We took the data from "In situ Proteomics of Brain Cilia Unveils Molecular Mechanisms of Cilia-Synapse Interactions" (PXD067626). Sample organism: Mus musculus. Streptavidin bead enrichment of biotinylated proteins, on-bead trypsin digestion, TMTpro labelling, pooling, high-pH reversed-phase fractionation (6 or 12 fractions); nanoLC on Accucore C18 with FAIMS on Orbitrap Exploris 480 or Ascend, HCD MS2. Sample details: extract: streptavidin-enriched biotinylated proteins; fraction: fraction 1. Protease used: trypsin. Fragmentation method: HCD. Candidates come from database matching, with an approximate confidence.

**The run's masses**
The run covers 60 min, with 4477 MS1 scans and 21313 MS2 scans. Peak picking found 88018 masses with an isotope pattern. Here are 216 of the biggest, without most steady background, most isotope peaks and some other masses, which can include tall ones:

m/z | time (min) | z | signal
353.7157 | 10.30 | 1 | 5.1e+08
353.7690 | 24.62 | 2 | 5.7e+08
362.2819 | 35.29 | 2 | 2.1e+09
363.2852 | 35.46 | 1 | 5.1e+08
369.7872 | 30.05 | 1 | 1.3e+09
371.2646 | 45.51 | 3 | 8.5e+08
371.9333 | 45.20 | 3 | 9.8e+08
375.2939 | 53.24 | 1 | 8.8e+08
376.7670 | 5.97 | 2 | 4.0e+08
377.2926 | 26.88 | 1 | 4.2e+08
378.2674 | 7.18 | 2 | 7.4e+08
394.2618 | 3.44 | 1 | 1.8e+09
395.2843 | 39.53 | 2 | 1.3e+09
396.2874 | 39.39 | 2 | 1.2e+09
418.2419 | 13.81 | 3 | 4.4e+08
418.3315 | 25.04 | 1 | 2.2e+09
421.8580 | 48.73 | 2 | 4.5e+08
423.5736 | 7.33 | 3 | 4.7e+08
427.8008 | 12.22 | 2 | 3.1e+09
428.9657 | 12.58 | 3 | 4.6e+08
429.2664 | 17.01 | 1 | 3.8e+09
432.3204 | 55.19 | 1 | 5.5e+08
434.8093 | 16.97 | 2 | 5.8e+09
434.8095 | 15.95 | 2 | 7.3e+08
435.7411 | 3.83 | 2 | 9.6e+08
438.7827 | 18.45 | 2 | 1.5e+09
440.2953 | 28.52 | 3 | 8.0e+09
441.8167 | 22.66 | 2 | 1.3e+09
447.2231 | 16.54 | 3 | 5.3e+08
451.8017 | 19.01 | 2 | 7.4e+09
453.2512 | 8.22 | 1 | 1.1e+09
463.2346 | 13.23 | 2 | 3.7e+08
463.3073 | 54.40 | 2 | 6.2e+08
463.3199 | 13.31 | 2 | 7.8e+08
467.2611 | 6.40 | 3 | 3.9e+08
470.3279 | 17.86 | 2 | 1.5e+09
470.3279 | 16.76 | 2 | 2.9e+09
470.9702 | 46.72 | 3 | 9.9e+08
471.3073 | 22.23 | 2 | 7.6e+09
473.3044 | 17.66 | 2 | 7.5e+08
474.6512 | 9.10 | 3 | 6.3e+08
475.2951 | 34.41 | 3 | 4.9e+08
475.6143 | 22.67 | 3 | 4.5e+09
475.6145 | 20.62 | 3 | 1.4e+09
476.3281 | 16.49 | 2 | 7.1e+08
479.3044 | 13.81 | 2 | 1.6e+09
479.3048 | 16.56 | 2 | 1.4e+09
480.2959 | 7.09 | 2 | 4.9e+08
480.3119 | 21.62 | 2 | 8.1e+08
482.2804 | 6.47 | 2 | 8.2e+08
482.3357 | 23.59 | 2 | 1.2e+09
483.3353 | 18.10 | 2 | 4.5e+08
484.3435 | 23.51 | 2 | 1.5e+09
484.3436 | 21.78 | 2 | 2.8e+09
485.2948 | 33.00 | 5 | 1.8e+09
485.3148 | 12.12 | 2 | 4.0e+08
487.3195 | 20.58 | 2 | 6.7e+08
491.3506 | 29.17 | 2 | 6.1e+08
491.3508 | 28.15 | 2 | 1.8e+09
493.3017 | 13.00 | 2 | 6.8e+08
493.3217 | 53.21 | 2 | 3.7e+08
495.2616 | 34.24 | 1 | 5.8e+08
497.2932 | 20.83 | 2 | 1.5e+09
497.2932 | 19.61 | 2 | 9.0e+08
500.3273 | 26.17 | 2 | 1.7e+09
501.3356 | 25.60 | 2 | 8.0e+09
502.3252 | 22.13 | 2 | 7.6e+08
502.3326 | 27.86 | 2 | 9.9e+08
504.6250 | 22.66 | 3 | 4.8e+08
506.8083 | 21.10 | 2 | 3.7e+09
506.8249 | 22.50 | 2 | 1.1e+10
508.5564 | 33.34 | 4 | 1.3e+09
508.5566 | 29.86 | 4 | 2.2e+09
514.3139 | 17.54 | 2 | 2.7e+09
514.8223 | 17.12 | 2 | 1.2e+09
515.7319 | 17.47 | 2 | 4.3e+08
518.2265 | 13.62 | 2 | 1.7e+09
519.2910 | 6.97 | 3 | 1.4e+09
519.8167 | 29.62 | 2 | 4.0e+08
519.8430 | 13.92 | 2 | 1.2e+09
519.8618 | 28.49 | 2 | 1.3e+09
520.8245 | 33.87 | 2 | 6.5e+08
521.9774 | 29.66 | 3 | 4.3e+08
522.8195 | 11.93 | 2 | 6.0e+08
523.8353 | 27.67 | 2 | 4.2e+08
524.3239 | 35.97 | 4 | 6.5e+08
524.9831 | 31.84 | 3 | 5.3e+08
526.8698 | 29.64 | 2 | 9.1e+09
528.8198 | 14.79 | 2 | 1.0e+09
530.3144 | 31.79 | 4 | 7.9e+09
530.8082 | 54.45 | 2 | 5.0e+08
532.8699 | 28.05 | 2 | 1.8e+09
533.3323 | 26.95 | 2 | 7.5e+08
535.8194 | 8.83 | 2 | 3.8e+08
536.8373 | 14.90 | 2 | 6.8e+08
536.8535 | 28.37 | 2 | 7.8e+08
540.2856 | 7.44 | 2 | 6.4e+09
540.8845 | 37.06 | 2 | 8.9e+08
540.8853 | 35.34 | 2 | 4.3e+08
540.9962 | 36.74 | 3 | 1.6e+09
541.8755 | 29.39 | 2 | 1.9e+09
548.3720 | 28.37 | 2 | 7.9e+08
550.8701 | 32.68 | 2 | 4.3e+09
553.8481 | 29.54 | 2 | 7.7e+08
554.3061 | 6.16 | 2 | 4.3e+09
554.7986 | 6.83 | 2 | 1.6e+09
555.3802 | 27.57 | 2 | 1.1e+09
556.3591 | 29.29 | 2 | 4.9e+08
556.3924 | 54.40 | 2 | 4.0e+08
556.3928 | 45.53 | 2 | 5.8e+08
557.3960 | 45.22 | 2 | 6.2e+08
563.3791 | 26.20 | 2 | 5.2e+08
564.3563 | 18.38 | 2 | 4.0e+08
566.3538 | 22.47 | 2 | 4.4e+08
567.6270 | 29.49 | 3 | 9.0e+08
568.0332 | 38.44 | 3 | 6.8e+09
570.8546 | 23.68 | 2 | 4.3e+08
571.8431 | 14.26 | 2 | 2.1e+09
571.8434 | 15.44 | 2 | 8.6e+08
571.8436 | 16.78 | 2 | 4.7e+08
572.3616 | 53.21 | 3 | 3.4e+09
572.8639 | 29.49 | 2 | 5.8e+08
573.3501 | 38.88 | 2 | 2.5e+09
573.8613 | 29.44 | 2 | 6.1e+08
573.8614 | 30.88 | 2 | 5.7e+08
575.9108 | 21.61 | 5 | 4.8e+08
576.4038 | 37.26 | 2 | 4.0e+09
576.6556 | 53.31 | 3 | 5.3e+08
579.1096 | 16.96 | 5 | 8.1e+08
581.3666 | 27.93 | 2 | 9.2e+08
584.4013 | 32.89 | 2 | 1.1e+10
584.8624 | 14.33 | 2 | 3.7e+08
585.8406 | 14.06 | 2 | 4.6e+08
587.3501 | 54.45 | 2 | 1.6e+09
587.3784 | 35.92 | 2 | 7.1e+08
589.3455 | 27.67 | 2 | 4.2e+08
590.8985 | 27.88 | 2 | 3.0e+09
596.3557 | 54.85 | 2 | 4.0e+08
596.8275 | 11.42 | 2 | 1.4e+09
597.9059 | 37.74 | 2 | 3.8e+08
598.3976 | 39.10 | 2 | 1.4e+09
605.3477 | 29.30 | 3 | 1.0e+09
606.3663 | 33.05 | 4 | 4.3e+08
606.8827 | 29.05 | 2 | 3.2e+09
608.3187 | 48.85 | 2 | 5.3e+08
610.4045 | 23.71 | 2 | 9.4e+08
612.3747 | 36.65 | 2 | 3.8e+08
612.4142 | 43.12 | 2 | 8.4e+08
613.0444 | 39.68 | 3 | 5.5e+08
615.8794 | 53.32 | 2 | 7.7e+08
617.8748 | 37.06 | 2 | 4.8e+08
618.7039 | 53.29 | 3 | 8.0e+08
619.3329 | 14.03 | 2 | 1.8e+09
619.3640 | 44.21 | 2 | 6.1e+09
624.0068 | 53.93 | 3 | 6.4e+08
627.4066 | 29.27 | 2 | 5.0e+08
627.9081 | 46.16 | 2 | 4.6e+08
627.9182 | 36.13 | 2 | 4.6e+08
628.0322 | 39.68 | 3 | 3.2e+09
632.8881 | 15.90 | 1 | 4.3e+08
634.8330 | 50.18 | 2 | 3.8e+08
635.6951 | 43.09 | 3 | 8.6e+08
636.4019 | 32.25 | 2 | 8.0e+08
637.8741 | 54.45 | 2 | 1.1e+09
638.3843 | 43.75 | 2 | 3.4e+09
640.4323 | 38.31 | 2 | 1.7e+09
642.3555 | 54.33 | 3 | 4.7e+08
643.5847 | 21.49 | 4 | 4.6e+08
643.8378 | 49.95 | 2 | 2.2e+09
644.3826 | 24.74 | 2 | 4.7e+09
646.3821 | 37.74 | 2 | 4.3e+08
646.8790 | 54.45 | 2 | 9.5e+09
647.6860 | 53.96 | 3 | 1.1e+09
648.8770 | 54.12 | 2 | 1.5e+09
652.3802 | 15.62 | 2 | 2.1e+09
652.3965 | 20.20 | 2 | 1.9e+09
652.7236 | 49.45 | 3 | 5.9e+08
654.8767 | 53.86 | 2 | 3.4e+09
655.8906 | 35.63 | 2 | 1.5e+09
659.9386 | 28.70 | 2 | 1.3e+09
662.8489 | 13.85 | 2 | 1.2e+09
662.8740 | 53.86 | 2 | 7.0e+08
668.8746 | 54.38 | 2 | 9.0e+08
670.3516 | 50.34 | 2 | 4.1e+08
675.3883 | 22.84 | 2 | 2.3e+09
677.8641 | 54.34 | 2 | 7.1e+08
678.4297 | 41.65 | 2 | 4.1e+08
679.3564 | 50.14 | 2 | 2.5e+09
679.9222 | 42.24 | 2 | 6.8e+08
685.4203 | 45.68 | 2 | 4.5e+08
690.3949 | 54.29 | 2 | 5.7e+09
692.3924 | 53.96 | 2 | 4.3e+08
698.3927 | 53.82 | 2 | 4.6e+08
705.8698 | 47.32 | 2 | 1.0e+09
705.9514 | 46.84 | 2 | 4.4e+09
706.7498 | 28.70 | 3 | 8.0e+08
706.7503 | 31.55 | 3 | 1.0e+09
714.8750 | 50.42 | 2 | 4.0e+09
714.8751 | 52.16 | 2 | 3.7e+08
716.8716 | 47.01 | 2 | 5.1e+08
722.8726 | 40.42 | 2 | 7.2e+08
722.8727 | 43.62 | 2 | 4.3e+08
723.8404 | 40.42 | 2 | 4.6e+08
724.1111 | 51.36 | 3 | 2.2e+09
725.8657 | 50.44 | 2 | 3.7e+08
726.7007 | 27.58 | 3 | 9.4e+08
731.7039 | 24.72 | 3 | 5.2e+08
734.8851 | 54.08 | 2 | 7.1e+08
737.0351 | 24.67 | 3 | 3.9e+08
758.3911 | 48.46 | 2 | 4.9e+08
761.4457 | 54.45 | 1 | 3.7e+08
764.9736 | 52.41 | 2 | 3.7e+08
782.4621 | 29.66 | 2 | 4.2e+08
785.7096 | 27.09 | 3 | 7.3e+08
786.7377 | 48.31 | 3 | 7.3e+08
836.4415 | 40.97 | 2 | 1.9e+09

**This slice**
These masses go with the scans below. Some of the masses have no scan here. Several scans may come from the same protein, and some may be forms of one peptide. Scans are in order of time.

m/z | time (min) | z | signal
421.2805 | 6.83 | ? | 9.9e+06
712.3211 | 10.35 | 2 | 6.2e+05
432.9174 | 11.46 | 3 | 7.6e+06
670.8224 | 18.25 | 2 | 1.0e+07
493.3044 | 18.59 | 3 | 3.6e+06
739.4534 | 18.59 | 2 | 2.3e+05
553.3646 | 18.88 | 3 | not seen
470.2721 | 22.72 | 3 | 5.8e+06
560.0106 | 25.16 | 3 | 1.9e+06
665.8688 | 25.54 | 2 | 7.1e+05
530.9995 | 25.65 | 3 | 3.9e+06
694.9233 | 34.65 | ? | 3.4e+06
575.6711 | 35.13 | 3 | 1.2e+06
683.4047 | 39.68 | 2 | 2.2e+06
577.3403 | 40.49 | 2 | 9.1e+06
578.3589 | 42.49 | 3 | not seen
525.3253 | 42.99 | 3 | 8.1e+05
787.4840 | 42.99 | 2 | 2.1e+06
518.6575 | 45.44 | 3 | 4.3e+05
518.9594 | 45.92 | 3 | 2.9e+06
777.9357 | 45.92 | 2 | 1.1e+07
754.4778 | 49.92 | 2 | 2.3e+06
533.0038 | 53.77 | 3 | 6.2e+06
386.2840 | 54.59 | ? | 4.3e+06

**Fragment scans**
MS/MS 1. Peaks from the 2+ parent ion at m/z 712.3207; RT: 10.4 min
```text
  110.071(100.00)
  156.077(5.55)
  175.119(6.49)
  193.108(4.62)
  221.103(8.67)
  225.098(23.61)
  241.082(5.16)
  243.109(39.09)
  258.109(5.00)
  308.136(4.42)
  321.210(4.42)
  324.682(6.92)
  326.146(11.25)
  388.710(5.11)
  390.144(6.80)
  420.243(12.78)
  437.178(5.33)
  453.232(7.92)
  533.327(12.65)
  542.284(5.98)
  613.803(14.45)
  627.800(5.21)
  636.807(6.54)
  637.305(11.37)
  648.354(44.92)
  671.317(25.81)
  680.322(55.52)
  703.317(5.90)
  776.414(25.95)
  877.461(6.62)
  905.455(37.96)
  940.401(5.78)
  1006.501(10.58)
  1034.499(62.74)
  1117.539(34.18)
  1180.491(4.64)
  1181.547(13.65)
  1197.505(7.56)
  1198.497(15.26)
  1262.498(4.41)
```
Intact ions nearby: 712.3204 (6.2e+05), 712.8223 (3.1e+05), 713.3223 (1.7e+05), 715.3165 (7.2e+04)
Annotation:
| m/z | ion |
|---|---|
| 110.071 | immonium H |
| 1034.499 | b6 |
| 680.322 | prec-CH4SO^2+ |
| 648.354 | b3 |
| 243.109 | y2 |
| 905.455 | b5 |
| 1117.539 | b7-CH4SO |
| 776.414 | b4 |
| 225.098 | y2-H2O |
| 420.243 | b1 |
| 533.327 | b2 |
| 326.146 | y3-CH4SO |
| 1006.501 | a6 |
| 390.144 | y3 |
| 877.461 | a5 |
| 703.317 | prec-H2O^2+ |
| 940.401 | y8-CH4SO |
| 258.109 | QE internal |
Candidates:
  (tmtpro)-DLDQEEM(ox)HS [very high]

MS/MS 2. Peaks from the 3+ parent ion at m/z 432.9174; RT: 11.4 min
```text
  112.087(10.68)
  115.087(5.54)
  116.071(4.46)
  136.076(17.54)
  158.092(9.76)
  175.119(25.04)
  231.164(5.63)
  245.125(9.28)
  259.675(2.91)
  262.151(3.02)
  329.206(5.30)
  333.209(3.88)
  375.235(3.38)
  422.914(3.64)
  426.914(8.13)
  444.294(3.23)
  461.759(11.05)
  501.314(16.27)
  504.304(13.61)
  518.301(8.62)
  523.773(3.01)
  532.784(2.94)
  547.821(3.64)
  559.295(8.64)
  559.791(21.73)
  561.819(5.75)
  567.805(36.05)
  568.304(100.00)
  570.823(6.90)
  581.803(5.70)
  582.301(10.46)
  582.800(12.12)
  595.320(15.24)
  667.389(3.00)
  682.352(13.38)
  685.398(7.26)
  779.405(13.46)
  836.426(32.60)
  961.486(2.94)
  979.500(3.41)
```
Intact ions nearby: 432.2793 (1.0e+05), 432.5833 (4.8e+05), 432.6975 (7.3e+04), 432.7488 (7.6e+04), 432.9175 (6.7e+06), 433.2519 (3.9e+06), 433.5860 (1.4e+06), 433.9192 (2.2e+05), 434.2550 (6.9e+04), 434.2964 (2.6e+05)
Annotation:
| m/z | ion |
|---|---|
| 836.426 | y8 |
| 175.119 | y1 |
| 136.076 | immonium Y |
| 501.314 | b2-NH3 |
| 595.320 | y5 |
| 779.405 | y7 |
| 682.352 | y6 |
| 461.759 | b6^2+ |
| 112.087 | immonium R-NH3 |
| 158.092 | y1-NH3 |
| 245.125 | y2-NH3 |
| 518.301 | b7^2+ |
| 426.914 | prec-H2O^3+ |
| 685.398 | b4-NH3 |
| 561.819 | b8^2+ |
| 231.164 | b1^2+ |
| 375.235 | y3 |
| 262.151 | y2 |
| 259.675 | b2^2+ |
Candidates:
  (tmtpro)-RGPSYGLSR [very high]

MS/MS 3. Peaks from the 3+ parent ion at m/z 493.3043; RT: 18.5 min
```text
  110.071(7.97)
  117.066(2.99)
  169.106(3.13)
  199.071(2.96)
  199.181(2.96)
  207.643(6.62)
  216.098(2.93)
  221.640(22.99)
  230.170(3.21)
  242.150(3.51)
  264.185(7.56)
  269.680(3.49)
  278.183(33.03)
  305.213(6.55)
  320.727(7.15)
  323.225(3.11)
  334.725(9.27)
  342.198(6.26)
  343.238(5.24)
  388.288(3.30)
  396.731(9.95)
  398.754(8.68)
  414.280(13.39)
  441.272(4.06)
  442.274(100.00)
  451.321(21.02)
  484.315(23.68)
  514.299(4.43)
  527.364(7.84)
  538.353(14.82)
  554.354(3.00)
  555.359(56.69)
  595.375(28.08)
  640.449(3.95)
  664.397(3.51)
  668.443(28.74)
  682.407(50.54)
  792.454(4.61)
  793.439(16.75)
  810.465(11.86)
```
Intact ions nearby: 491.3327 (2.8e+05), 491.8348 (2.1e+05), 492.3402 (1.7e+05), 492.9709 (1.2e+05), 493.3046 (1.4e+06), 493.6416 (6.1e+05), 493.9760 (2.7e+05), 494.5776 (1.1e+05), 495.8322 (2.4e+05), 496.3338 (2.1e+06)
Annotation:
| m/z | ion |
|---|---|
| 442.274 | b1 |
| 555.359 | b2 |
| 682.407 | y4 |
| 278.183 | b2^2+ |
| 668.443 | b3 |
| 595.375 | y3 |
| 221.640 | b1^2+ |
| 451.321 | y1 |
| 793.439 | y5-NH3 |
| 538.353 | y2 |
| 414.280 | a1 |
| 810.465 | y5 |
| 396.731 | y5-H2O^2+ |
| 334.725 | b3^2+ |
| 398.754 | b4^2+ |
| 110.071 | immonium H |
| 527.364 | a2 |
| 305.213 | whole tag |
| 792.454 | y5-H2O |
| 514.299 | b7^2+ |
| 640.449 | a3 |
| 664.397 | y4-H2O |
| 242.150 | LQ internal |
| 269.680 | y2^2+ |
| 216.098 | QS internal |
Candidates:
  (tmtpro)-HLLQSGSK(tmtpro) [very high]

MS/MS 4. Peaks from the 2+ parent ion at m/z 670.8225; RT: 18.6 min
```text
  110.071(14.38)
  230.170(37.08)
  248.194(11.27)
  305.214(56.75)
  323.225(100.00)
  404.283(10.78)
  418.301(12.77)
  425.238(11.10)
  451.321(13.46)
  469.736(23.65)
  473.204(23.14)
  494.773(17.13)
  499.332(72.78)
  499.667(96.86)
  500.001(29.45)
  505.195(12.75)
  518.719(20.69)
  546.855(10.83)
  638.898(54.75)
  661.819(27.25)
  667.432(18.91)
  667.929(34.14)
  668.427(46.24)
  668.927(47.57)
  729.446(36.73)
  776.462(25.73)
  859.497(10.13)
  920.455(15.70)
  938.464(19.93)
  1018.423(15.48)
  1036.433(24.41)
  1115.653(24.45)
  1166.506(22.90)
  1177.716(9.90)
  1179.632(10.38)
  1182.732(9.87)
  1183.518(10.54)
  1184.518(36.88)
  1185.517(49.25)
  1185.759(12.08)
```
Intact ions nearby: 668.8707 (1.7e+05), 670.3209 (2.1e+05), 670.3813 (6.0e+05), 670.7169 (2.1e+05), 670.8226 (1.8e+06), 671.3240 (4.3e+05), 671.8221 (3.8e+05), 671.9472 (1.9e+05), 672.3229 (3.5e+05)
Annotation: no ion series assigned
Candidates: none found

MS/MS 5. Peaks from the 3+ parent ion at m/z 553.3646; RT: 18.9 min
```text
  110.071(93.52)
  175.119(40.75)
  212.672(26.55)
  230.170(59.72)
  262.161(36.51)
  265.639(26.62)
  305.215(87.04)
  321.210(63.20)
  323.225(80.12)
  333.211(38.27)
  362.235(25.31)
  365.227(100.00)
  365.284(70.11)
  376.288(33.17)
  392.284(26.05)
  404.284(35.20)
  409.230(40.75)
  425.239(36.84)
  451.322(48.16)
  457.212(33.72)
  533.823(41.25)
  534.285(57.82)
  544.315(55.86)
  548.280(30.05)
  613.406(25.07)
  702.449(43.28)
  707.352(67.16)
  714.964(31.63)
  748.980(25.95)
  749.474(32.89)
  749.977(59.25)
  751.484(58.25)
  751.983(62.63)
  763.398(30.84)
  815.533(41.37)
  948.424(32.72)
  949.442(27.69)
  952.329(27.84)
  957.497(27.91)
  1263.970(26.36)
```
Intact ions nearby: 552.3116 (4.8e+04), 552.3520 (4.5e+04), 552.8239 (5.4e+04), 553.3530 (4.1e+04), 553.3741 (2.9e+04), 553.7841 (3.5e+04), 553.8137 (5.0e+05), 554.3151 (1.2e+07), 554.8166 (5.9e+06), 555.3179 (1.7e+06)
Annotation: no ion series assigned
Candidates: none found

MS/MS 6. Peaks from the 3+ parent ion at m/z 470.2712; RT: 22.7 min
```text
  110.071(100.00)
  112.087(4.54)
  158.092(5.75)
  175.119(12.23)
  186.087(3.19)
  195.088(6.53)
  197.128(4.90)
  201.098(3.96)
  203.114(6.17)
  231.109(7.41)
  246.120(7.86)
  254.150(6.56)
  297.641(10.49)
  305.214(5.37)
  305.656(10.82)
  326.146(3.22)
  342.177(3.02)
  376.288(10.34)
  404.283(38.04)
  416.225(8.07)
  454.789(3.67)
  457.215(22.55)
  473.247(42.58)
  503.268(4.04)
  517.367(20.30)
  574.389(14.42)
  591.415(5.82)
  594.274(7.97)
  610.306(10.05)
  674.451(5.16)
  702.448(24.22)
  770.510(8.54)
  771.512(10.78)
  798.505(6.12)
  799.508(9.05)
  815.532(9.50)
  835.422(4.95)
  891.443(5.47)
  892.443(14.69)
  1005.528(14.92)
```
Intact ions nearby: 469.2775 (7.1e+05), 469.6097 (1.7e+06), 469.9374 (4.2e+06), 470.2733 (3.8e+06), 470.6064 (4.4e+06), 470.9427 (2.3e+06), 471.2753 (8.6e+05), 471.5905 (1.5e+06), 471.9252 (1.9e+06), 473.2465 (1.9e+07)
Annotation:
| m/z | ion |
|---|---|
| 404.283 | b1 |
| 517.367 | b2 |
| 1005.528 | y9 |
| 892.443 | y8 |
| 574.389 | b3 |
| 175.119 | y1 |
| 297.641 | y5^2+ |
| 376.288 | a1 |
| 815.532 | b5 |
| 594.274 | y5 |
| 798.505 | b5-NH3 |
| 158.092 | y1-NH3 |
| 835.422 | y7 |
| 112.087 | immonium R-NH3 |
| 503.268 | y9^2+ |
Candidates:
  (tmtpro)-VIGLQM(ox)GTNR [high]

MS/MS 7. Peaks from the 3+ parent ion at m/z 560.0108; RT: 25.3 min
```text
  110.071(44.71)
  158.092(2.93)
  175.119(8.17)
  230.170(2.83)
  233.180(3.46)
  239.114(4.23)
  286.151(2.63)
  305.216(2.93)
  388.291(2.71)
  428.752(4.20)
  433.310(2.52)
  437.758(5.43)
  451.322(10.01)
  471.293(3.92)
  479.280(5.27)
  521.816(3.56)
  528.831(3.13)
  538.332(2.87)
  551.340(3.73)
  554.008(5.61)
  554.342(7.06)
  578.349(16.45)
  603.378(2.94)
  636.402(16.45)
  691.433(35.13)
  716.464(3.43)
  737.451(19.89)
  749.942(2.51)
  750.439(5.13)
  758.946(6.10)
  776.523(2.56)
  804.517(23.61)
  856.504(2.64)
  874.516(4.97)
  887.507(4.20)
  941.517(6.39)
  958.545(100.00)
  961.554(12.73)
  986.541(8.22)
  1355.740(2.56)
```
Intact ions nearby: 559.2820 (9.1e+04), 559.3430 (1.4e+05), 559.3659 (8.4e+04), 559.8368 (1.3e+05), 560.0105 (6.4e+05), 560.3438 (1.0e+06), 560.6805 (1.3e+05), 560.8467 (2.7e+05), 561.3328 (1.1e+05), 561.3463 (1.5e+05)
Annotation:
| m/z | ion |
|---|---|
| 110.071 | immonium H |
| 691.433 | b4 |
| 804.517 | b5 |
| 737.451 | y4 |
| 578.349 | b3 |
| 636.402 | y3 |
| 451.322 | y1 |
| 554.342 | prec-H2O^3+ iso1 |
| 554.008 | prec-H2O^3+ |
| 437.758 | y5^2+ |
| 479.280 | b2 |
| 874.516 | y5 |
| 239.114 | HT internal |
| 428.752 | y5-H2O^2+ |
| 471.293 | b6^2+ |
| 521.816 | b7^2+ |
| 305.216 | whole tag |
| 856.504 | y5-H2O |
| 776.523 | a5 |
| 433.310 | y1-H2O |
Candidates:
  (tmtpro)-SSVLLHTGQK(tmtpro) [very high]

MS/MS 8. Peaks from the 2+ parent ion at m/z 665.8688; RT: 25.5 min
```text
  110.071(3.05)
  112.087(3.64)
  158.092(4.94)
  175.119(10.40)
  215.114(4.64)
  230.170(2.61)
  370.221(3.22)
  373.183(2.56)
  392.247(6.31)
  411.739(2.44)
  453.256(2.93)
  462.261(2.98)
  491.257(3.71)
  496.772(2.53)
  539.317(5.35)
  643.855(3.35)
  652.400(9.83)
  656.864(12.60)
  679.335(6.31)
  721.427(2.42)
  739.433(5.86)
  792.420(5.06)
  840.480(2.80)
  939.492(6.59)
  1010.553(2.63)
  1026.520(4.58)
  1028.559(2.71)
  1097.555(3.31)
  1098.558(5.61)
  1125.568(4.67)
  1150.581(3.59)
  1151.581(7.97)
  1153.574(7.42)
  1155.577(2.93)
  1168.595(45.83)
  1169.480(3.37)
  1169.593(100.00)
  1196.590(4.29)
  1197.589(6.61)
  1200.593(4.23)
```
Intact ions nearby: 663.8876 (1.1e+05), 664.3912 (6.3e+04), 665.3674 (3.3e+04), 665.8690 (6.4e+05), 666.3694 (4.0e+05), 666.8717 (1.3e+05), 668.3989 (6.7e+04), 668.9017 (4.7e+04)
Annotation:
| m/z | ion |
|---|---|
| 656.864 | prec-H2O^2+ |
| 175.119 | y1 |
| 652.400 | b3 |
| 939.492 | y9 |
| 392.247 | b1 |
| 679.335 | y7 |
| 739.433 | b4 |
| 539.317 | b2 |
| 792.420 | y8 |
| 158.092 | y1-NH3 |
| 215.114 | y2-NH3 |
| 491.257 | y5 |
| 112.087 | immonium R-NH3 |
| 840.480 | b5 |
| 1028.559 | b7 |
| 1010.553 | b7-H2O |
| 373.183 | y4-NH3 |
| 721.427 | b4-H2O |
Candidates:
  (tmtpro)-SFLSTTSAGR [very high]

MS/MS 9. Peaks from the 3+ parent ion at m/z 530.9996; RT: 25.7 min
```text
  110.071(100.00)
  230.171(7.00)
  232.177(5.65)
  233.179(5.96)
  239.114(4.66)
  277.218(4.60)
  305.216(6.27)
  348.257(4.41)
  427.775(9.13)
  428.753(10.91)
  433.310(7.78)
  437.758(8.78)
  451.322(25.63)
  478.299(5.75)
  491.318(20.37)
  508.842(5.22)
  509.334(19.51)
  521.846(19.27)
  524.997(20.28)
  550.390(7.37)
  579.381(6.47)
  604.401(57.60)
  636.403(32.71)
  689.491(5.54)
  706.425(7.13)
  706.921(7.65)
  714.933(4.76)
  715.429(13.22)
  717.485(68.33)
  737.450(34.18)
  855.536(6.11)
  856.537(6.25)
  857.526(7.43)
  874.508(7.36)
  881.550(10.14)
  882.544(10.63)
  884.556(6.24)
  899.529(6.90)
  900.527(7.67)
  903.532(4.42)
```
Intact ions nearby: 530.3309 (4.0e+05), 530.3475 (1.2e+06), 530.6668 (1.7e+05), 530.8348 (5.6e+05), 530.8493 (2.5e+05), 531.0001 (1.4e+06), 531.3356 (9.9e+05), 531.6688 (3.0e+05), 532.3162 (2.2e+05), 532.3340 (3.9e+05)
Compared with scan 7, the neutral mass is about 87.03 Da lighter. Recurring here: scan 7's y1, y3, y4, y5 and y5^2+. Moved by the same mass, divided by the ion's charge: that scan's b3 to 491.318 (b2 here), b4 to 604.401 (b3 here), b5 to 717.485 (b4 here), b6^2+ to 427.775 (b5^2+ here), b7^2+ to 478.299 (b6^2+ here).
Annotation:
| m/z | ion |
|---|---|
| 110.071 | immonium H |
| 717.485 | b4 |
| 604.401 | b3 |
| 737.450 | y4 |
| 636.403 | y3 |
| 451.322 | y1 |
| 491.318 | b2 |
| 524.997 | prec-H2O^3+ |
| 428.753 | y5-H2O^2+ |
| 427.775 | b5^2+ |
| 437.758 | y5^2+ |
| 433.310 | y1-H2O |
| 874.508 | y5 |
| 579.381 | y2 |
| 305.216 | whole tag |
| 478.299 | b6^2+ |
| 689.491 | a4 |
| 239.114 | HT internal |
Candidates:
  (tmtpro)-SVLLHTGQK(tmtpro) [very high]

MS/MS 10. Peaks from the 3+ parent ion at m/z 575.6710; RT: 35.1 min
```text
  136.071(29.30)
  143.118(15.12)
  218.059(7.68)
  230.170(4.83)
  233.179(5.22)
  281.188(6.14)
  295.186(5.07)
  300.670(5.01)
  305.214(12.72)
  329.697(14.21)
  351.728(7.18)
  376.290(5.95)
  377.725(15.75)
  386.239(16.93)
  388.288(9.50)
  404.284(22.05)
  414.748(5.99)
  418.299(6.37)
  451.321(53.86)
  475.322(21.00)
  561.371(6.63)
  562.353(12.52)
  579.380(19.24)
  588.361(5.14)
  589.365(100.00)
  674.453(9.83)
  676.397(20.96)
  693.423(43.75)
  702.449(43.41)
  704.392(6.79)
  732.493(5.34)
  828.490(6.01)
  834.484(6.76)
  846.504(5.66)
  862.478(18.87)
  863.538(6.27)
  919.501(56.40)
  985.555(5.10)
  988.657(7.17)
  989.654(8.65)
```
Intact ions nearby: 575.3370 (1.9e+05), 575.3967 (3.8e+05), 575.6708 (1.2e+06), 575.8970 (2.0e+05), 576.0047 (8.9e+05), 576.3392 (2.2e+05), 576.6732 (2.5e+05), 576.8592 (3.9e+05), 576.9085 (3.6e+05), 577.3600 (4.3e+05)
Annotation:
| m/z | ion |
|---|---|
| 589.365 | b3 |
| 919.501 | b6 |
| 451.321 | y1 |
| 693.423 | y3 |
| 702.449 | b4 |
| 404.284 | b1 |
| 475.322 | b2 |
| 676.397 | y3-NH3 |
| 579.380 | y2 |
| 862.478 | b5 |
| 305.214 | whole tag |
| 562.353 | y2-NH3 |
| 674.453 | a4 |
| 218.059 | C(cam)G internal |
| 834.484 | a5 |
| 561.371 | a3 |
| 376.290 | a1 |
| 846.504 | y5-NH3 |
Candidates:
  (tmtpro)-VANLC(cam)GINQK(tmtpro) [very high]

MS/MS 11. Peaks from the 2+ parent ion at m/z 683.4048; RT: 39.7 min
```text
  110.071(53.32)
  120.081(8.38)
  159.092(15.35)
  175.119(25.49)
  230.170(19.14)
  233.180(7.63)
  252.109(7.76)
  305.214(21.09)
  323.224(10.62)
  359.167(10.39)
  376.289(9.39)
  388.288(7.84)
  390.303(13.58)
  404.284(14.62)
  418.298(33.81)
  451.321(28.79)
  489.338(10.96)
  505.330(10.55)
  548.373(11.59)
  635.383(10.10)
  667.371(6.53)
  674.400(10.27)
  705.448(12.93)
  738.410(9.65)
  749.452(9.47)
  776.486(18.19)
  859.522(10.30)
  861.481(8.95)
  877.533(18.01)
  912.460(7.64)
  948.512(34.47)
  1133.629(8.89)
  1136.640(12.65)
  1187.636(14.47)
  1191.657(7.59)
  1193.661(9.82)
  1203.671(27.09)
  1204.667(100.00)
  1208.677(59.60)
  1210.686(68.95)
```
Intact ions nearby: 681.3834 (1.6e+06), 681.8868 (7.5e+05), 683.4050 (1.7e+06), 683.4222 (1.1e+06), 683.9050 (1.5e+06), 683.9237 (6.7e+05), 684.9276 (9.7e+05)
Annotation:
| m/z | ion |
|---|---|
| 948.512 | y9 |
| 418.298 | b1 |
| 175.119 | y1 |
| 305.214 | whole tag |
| 776.486 | b5 |
| 877.533 | b6 |
| 390.303 | a1 |
| 705.448 | b4 |
| 505.330 | b2 |
| 359.167 | y3-NH3 |
| 859.522 | b6-H2O |
| 674.400 | prec-H2O^2+ |
| 861.481 | y8 |
Candidates:
  (tmtpro)-LSSLATLNSR [moderate]

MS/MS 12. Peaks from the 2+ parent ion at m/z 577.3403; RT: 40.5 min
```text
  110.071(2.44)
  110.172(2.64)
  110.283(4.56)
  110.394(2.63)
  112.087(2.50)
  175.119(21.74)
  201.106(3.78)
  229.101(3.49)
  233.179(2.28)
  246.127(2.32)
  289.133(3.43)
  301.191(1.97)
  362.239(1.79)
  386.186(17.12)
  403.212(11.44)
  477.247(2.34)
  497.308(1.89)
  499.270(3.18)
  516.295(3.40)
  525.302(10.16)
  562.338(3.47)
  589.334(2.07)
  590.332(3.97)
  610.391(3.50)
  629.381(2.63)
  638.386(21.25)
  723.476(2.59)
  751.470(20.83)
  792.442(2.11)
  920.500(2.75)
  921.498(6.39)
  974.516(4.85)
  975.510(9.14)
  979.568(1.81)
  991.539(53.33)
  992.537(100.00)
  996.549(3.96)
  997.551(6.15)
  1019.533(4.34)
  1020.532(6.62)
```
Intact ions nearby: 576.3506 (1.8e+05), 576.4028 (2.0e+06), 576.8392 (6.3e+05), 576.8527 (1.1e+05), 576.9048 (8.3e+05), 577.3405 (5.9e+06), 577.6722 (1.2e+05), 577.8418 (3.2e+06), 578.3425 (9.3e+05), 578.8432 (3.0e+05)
Annotation:
| m/z | ion |
|---|---|
| 175.119 | y1 |
| 638.386 | b3 |
| 751.470 | b4 |
| 386.186 | y3-NH3 |
| 403.212 | y3 |
| 525.302 | b2 |
| 610.391 | a3 |
| 289.133 | y2-NH3 |
| 516.295 | y4 |
| 499.270 | y4-NH3 |
| 629.381 | y5 |
| 723.476 | a4 |
| 112.087 | immonium R-NH3 |
| 792.442 | y6 |
| 497.308 | a2 |
| 979.568 | b6 |
| 362.239 | b1 |
Candidates:
  (tmtpro)-GYLLPMR [very high]

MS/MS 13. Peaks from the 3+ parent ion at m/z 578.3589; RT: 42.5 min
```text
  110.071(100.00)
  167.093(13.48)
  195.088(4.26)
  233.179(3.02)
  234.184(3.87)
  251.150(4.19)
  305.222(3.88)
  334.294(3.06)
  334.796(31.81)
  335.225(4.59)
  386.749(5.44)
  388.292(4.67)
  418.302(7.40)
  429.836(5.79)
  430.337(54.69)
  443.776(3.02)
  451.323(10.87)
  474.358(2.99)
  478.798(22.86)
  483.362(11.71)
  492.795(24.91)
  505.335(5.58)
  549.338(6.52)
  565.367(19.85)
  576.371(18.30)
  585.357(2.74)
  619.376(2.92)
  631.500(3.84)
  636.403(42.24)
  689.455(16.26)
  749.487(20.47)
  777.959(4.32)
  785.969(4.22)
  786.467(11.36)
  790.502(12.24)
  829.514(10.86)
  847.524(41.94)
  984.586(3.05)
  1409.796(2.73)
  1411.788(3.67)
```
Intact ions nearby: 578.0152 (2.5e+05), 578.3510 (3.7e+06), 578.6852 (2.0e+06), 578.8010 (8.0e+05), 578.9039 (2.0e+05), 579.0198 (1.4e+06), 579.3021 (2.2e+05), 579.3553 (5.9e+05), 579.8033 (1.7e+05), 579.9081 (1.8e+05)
Annotation:
| m/z | ion |
|---|---|
| 110.071 | immonium H |
| 636.403 | y3 |
| 847.524 | b6 |
| 492.795 | b7^2+ |
| 749.487 | y4 |
| 565.367 | y2 |
| 576.371 | b3 |
| 689.455 | b4 |
| 167.093 | GH-CO internal |
| 790.502 | b5 |
| 451.323 | y1 |
| 829.514 | b6-H2O |
| 418.302 | b1 |
| 549.338 | b8^2+ |
| 505.335 | b2 |
| 195.088 | GH internal |
| 251.150 | HL internal |
| 984.586 | b7 |
| 443.776 | y5^2+ |
| 619.376 | y3-NH3 |
Candidates:
  (tmtpro)-ISALTGHLANK(tmtpro) [very high]

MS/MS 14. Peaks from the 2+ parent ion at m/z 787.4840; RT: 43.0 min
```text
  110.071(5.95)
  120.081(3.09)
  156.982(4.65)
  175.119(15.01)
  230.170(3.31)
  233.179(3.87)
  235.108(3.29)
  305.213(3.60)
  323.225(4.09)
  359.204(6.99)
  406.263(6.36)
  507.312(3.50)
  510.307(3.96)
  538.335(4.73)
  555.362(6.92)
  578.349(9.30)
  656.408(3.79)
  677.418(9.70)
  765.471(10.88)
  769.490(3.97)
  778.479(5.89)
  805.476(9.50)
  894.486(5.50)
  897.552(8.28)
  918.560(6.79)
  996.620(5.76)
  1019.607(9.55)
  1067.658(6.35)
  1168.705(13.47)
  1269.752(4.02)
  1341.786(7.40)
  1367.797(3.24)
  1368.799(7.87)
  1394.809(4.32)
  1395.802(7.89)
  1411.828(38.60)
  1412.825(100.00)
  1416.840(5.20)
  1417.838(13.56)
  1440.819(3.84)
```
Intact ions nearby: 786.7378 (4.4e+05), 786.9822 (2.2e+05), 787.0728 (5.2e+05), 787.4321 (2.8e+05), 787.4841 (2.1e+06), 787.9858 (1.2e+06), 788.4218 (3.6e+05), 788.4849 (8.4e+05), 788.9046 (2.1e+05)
Annotation:
| m/z | ion |
|---|---|
| 175.119 | y1 |
| 1168.705 | y11 |
| 677.418 | b4 |
| 1019.607 | b7 |
| 805.476 | b5 |
| 578.349 | b3 |
| 897.552 | y8 |
| 555.362 | y5 |
| 918.560 | b6 |
| 406.263 | b1 |
| 1067.658 | y10 |
| 778.479 | prec-H2O^2+ |
| 996.620 | y9 |
| 538.335 | y5-NH3 |
| 769.490 | y7 |
| 656.408 | y6 |
| 305.213 | whole tag |
| 507.312 | b2 |
Candidates:
  (tmtpro)-TTAVQLTPALVR [very high]

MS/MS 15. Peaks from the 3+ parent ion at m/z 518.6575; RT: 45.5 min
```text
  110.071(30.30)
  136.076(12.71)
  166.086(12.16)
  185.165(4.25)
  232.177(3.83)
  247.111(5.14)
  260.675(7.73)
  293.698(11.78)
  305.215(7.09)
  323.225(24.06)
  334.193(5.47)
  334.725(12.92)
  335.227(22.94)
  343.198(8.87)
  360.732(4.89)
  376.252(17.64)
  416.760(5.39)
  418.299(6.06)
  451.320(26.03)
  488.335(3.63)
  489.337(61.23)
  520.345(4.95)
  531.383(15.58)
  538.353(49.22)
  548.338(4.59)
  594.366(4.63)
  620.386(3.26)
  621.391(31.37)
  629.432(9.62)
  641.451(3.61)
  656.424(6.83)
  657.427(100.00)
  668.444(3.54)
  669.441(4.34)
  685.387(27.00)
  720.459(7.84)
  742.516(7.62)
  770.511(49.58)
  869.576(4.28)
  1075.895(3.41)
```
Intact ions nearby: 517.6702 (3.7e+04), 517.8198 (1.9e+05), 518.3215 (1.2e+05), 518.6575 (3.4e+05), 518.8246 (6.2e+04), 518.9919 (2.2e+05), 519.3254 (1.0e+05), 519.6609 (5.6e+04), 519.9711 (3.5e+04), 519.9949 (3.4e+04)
Annotation:
| m/z | ion |
|---|---|
| 657.427 | b4 |
| 489.337 | b2 |
| 770.511 | b5 |
| 538.353 | y2 |
| 621.391 | y3-CH4SO |
| 685.387 | y3 |
| 451.320 | y1 |
| 376.252 | b1 |
| 629.432 | a4 |
| 343.198 | y3^2+ |
| 720.459 | y4-CH4SO |
| 260.675 | y2-H2O^2+ |
| 742.516 | a5 |
| 305.215 | whole tag |
| 334.193 | y3-H2O^2+ |
| 247.111 | VM(ox) internal |
| 520.345 | y2-H2O |
| 869.576 | b6 |
Candidates:
  (tmtpro)-ALPALVM(ox)SK(tmtpro) [very high]

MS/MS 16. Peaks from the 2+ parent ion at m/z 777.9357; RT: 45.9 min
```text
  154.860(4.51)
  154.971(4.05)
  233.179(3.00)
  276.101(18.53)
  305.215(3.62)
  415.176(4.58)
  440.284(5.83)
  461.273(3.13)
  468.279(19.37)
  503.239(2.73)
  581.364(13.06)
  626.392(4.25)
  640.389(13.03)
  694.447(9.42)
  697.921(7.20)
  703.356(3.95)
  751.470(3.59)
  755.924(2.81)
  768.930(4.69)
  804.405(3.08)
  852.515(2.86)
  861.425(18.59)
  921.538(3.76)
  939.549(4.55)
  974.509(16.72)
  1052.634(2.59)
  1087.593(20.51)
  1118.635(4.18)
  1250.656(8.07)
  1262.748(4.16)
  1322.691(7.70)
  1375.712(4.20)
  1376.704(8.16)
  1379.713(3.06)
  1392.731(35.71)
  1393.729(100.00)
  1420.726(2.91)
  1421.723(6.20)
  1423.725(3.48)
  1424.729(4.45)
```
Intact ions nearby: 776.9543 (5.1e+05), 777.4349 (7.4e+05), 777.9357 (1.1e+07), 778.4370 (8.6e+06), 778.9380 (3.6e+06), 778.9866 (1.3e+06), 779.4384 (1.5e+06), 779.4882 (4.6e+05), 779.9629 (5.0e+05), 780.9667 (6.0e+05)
Annotation:
| m/z | ion |
|---|---|
| 1087.593 | y10 |
| 468.279 | b1 |
| 861.425 | y8 |
| 276.101 | y2 |
| 974.509 | y9 |
| 581.364 | b2 |
| 640.389 | b9^2+ |
| 694.447 | b3 |
| 440.284 | a1 |
| 768.930 | prec-H2O^2+ |
| 415.176 | y3-NH3 |
| 939.549 | b6 |
| 1262.748 | b9-NH3 |
| 703.356 | y6 |
| 921.538 | b6-H2O |
| 305.215 | whole tag |
| 751.470 | b4 |
| 804.405 | y7 |
| 852.515 | b5 |
| 503.239 | y4 |
| 1052.634 | b7 |
Candidates:
  (tmtpro)-YLLGTSLARPC(cam) [very high]

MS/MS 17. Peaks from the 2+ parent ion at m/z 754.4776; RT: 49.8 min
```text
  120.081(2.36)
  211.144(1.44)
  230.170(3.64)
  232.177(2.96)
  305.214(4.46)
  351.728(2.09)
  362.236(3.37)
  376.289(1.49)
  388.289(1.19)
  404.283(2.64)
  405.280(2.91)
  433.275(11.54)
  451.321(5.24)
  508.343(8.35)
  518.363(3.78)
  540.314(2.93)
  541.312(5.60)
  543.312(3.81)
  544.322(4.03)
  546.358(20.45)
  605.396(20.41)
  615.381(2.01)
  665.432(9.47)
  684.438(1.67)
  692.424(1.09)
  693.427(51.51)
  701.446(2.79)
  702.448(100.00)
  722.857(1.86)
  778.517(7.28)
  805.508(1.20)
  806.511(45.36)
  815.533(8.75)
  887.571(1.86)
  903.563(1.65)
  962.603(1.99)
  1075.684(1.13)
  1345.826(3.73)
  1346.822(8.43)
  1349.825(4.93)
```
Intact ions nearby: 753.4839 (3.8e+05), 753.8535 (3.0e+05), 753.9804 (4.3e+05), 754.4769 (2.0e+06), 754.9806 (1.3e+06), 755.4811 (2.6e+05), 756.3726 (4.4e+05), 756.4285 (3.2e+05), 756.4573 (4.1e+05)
Annotation:
| m/z | ion |
|---|---|
| 702.448 | y4 |
| 693.427 | b4 |
| 806.511 | b5 |
| 546.358 | b3 |
| 605.396 | y3 |
| 433.275 | b2 |
| 665.432 | a4 |
| 815.533 | y5 |
| 508.343 | y2 |
| 778.517 | a5 |
| 451.321 | y1 |
| 305.214 | whole tag |
| 518.363 | a3 |
| 362.236 | b1 |
| 405.280 | a2 |
| 120.081 | immonium F |
| 351.728 | y4^2+ |
| 962.603 | y6 |
| 684.438 | y4-H2O |
| 903.563 | b6 |
| 211.144 | LP internal |
| 1075.684 | y7 |
Candidates:
  (tmtpro)-GALFLPPGK(tmtpro) [very high]

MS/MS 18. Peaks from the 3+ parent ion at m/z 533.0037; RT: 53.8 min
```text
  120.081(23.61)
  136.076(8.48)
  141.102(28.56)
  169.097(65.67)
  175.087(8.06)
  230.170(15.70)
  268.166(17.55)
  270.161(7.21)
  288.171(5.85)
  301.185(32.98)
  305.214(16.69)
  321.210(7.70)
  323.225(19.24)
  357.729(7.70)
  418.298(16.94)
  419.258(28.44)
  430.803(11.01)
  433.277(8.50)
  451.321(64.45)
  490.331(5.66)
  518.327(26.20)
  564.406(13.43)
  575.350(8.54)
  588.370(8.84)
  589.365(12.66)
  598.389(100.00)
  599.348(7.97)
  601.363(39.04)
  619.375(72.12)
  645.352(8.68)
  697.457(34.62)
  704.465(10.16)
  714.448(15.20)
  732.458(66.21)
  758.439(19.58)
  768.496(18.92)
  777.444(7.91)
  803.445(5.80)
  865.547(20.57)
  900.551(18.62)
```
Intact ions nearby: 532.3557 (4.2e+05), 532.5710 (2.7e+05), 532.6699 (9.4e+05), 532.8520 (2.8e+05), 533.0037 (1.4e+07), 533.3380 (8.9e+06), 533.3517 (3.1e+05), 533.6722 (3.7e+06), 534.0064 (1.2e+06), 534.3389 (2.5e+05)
Annotation:
| m/z | ion |
|---|---|
| 598.389 | y2 |
| 619.375 | b3 |
| 732.458 | b4 |
| 169.097 | PA internal |
| 451.321 | y1 |
| 601.363 | b3-H2O |
| 697.457 | y3 |
| 141.102 | PA-CO internal |
| 419.258 | b1 |
| 518.327 | b2 |
| 120.081 | immonium F |
| 865.547 | y5 |
| 768.496 | y4 |
| 900.551 | b6 |
| 268.166 | PAV internal |
| 305.214 | whole tag |
| 714.448 | b4-H2O |
| 704.465 | a4 |
| 433.277 | y5^2+ |
| 490.331 | a2 |
Candidates:
  (tmtpro)-NVTLPAVFK(tmtpro) [very high]

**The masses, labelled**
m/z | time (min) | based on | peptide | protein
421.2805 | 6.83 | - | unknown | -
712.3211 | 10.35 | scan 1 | (tmtpro)-DLDQEEM(ox)HS | Togaram1
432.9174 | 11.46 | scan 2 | (tmtpro)-RGPSYGLSR | Tagln2 (or a close relative)
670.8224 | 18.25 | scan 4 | unknown | -
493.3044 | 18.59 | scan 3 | (tmtpro)-HLLQSGSK(tmtpro) | Acnat1 (or a close relative)
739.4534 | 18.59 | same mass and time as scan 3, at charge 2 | (tmtpro)-HLLQSGSK(tmtpro) | Acnat1 (or a close relative)
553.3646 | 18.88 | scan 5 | unknown | -
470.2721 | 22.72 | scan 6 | (tmtpro)-VIGLQM(ox)GTNR | Tagln2
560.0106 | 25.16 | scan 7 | (tmtpro)-SSVLLHTGQK(tmtpro) | Akr1a1
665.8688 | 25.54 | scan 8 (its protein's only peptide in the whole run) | (tmtpro)-SFLSTTSAGR | Anks4b (rests on one peptide)
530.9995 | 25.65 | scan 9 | (tmtpro)-SVLLHTGQK(tmtpro) | Akr1a1
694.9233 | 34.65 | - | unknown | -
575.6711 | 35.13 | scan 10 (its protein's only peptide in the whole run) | (tmtpro)-VANLC(cam)GINQK(tmtpro) | Prkcd (or a close relative) (rests on one peptide)
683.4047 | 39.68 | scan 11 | (tmtpro)-LSSLATLNSR (uncertain) | -
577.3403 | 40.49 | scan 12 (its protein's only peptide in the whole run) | (tmtpro)-GYLLPMR | Sytl4 (rests on one peptide)
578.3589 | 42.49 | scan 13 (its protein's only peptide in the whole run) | (tmtpro)-ISALTGHLANK(tmtpro) | Rai14 (rests on one peptide)
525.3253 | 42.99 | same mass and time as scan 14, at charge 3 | (tmtpro)-TTAVQLTPALVR | Togaram1
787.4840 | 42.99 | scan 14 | (tmtpro)-TTAVQLTPALVR | Togaram1
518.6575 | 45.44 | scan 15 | (tmtpro)-ALPALVM(ox)SK(tmtpro) | Rpl4
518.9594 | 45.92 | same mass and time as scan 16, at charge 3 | (tmtpro)-YLLGTSLARPC(cam) | Ass1
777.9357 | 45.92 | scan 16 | (tmtpro)-YLLGTSLARPC(cam) | Ass1
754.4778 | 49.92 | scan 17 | (tmtpro)-GALFLPPGK(tmtpro) | Acnat1 (or a close relative)
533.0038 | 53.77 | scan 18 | (tmtpro)-NVTLPAVFK(tmtpro) | Rpl4
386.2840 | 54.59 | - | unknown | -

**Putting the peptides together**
- Scans 1 and 14: 2 peptides of TOG array regulator of axonemal microtubules protein 1 (Togaram1, Q6A070). These scans cover residues 888-899 and 963-971 of its 1776 residues.
- Scans 2 and 6: 2 peptides of Transgelin-2 (Tagln2, Q9WVA4). These scans cover residues 4-12 and 173-182 of its 199 residues. 1 of the peptides could also come from a close relative.
- Scans 3 and 17: 2 peptides of Acyl-coenzyme A amino acid N-acyltransferase 1 (Acnat1, A2AKK5). These scans cover residues 149-157 and 408-415 of its 416 residues. Each could also come from a close relative.
- Scans 7 and 9: 2 peptides of Aldo-keto reductase family 1 member A1 (Akr1a1, Q9JII6). These scans cover residues 4-13 of its 325 residues.
- Scans 15 and 18: 2 peptides of Large ribosomal subunit protein uL4 (Rpl4, Q9D8E6). These scans cover residues 21-29 and 132-140 of its 419 residues.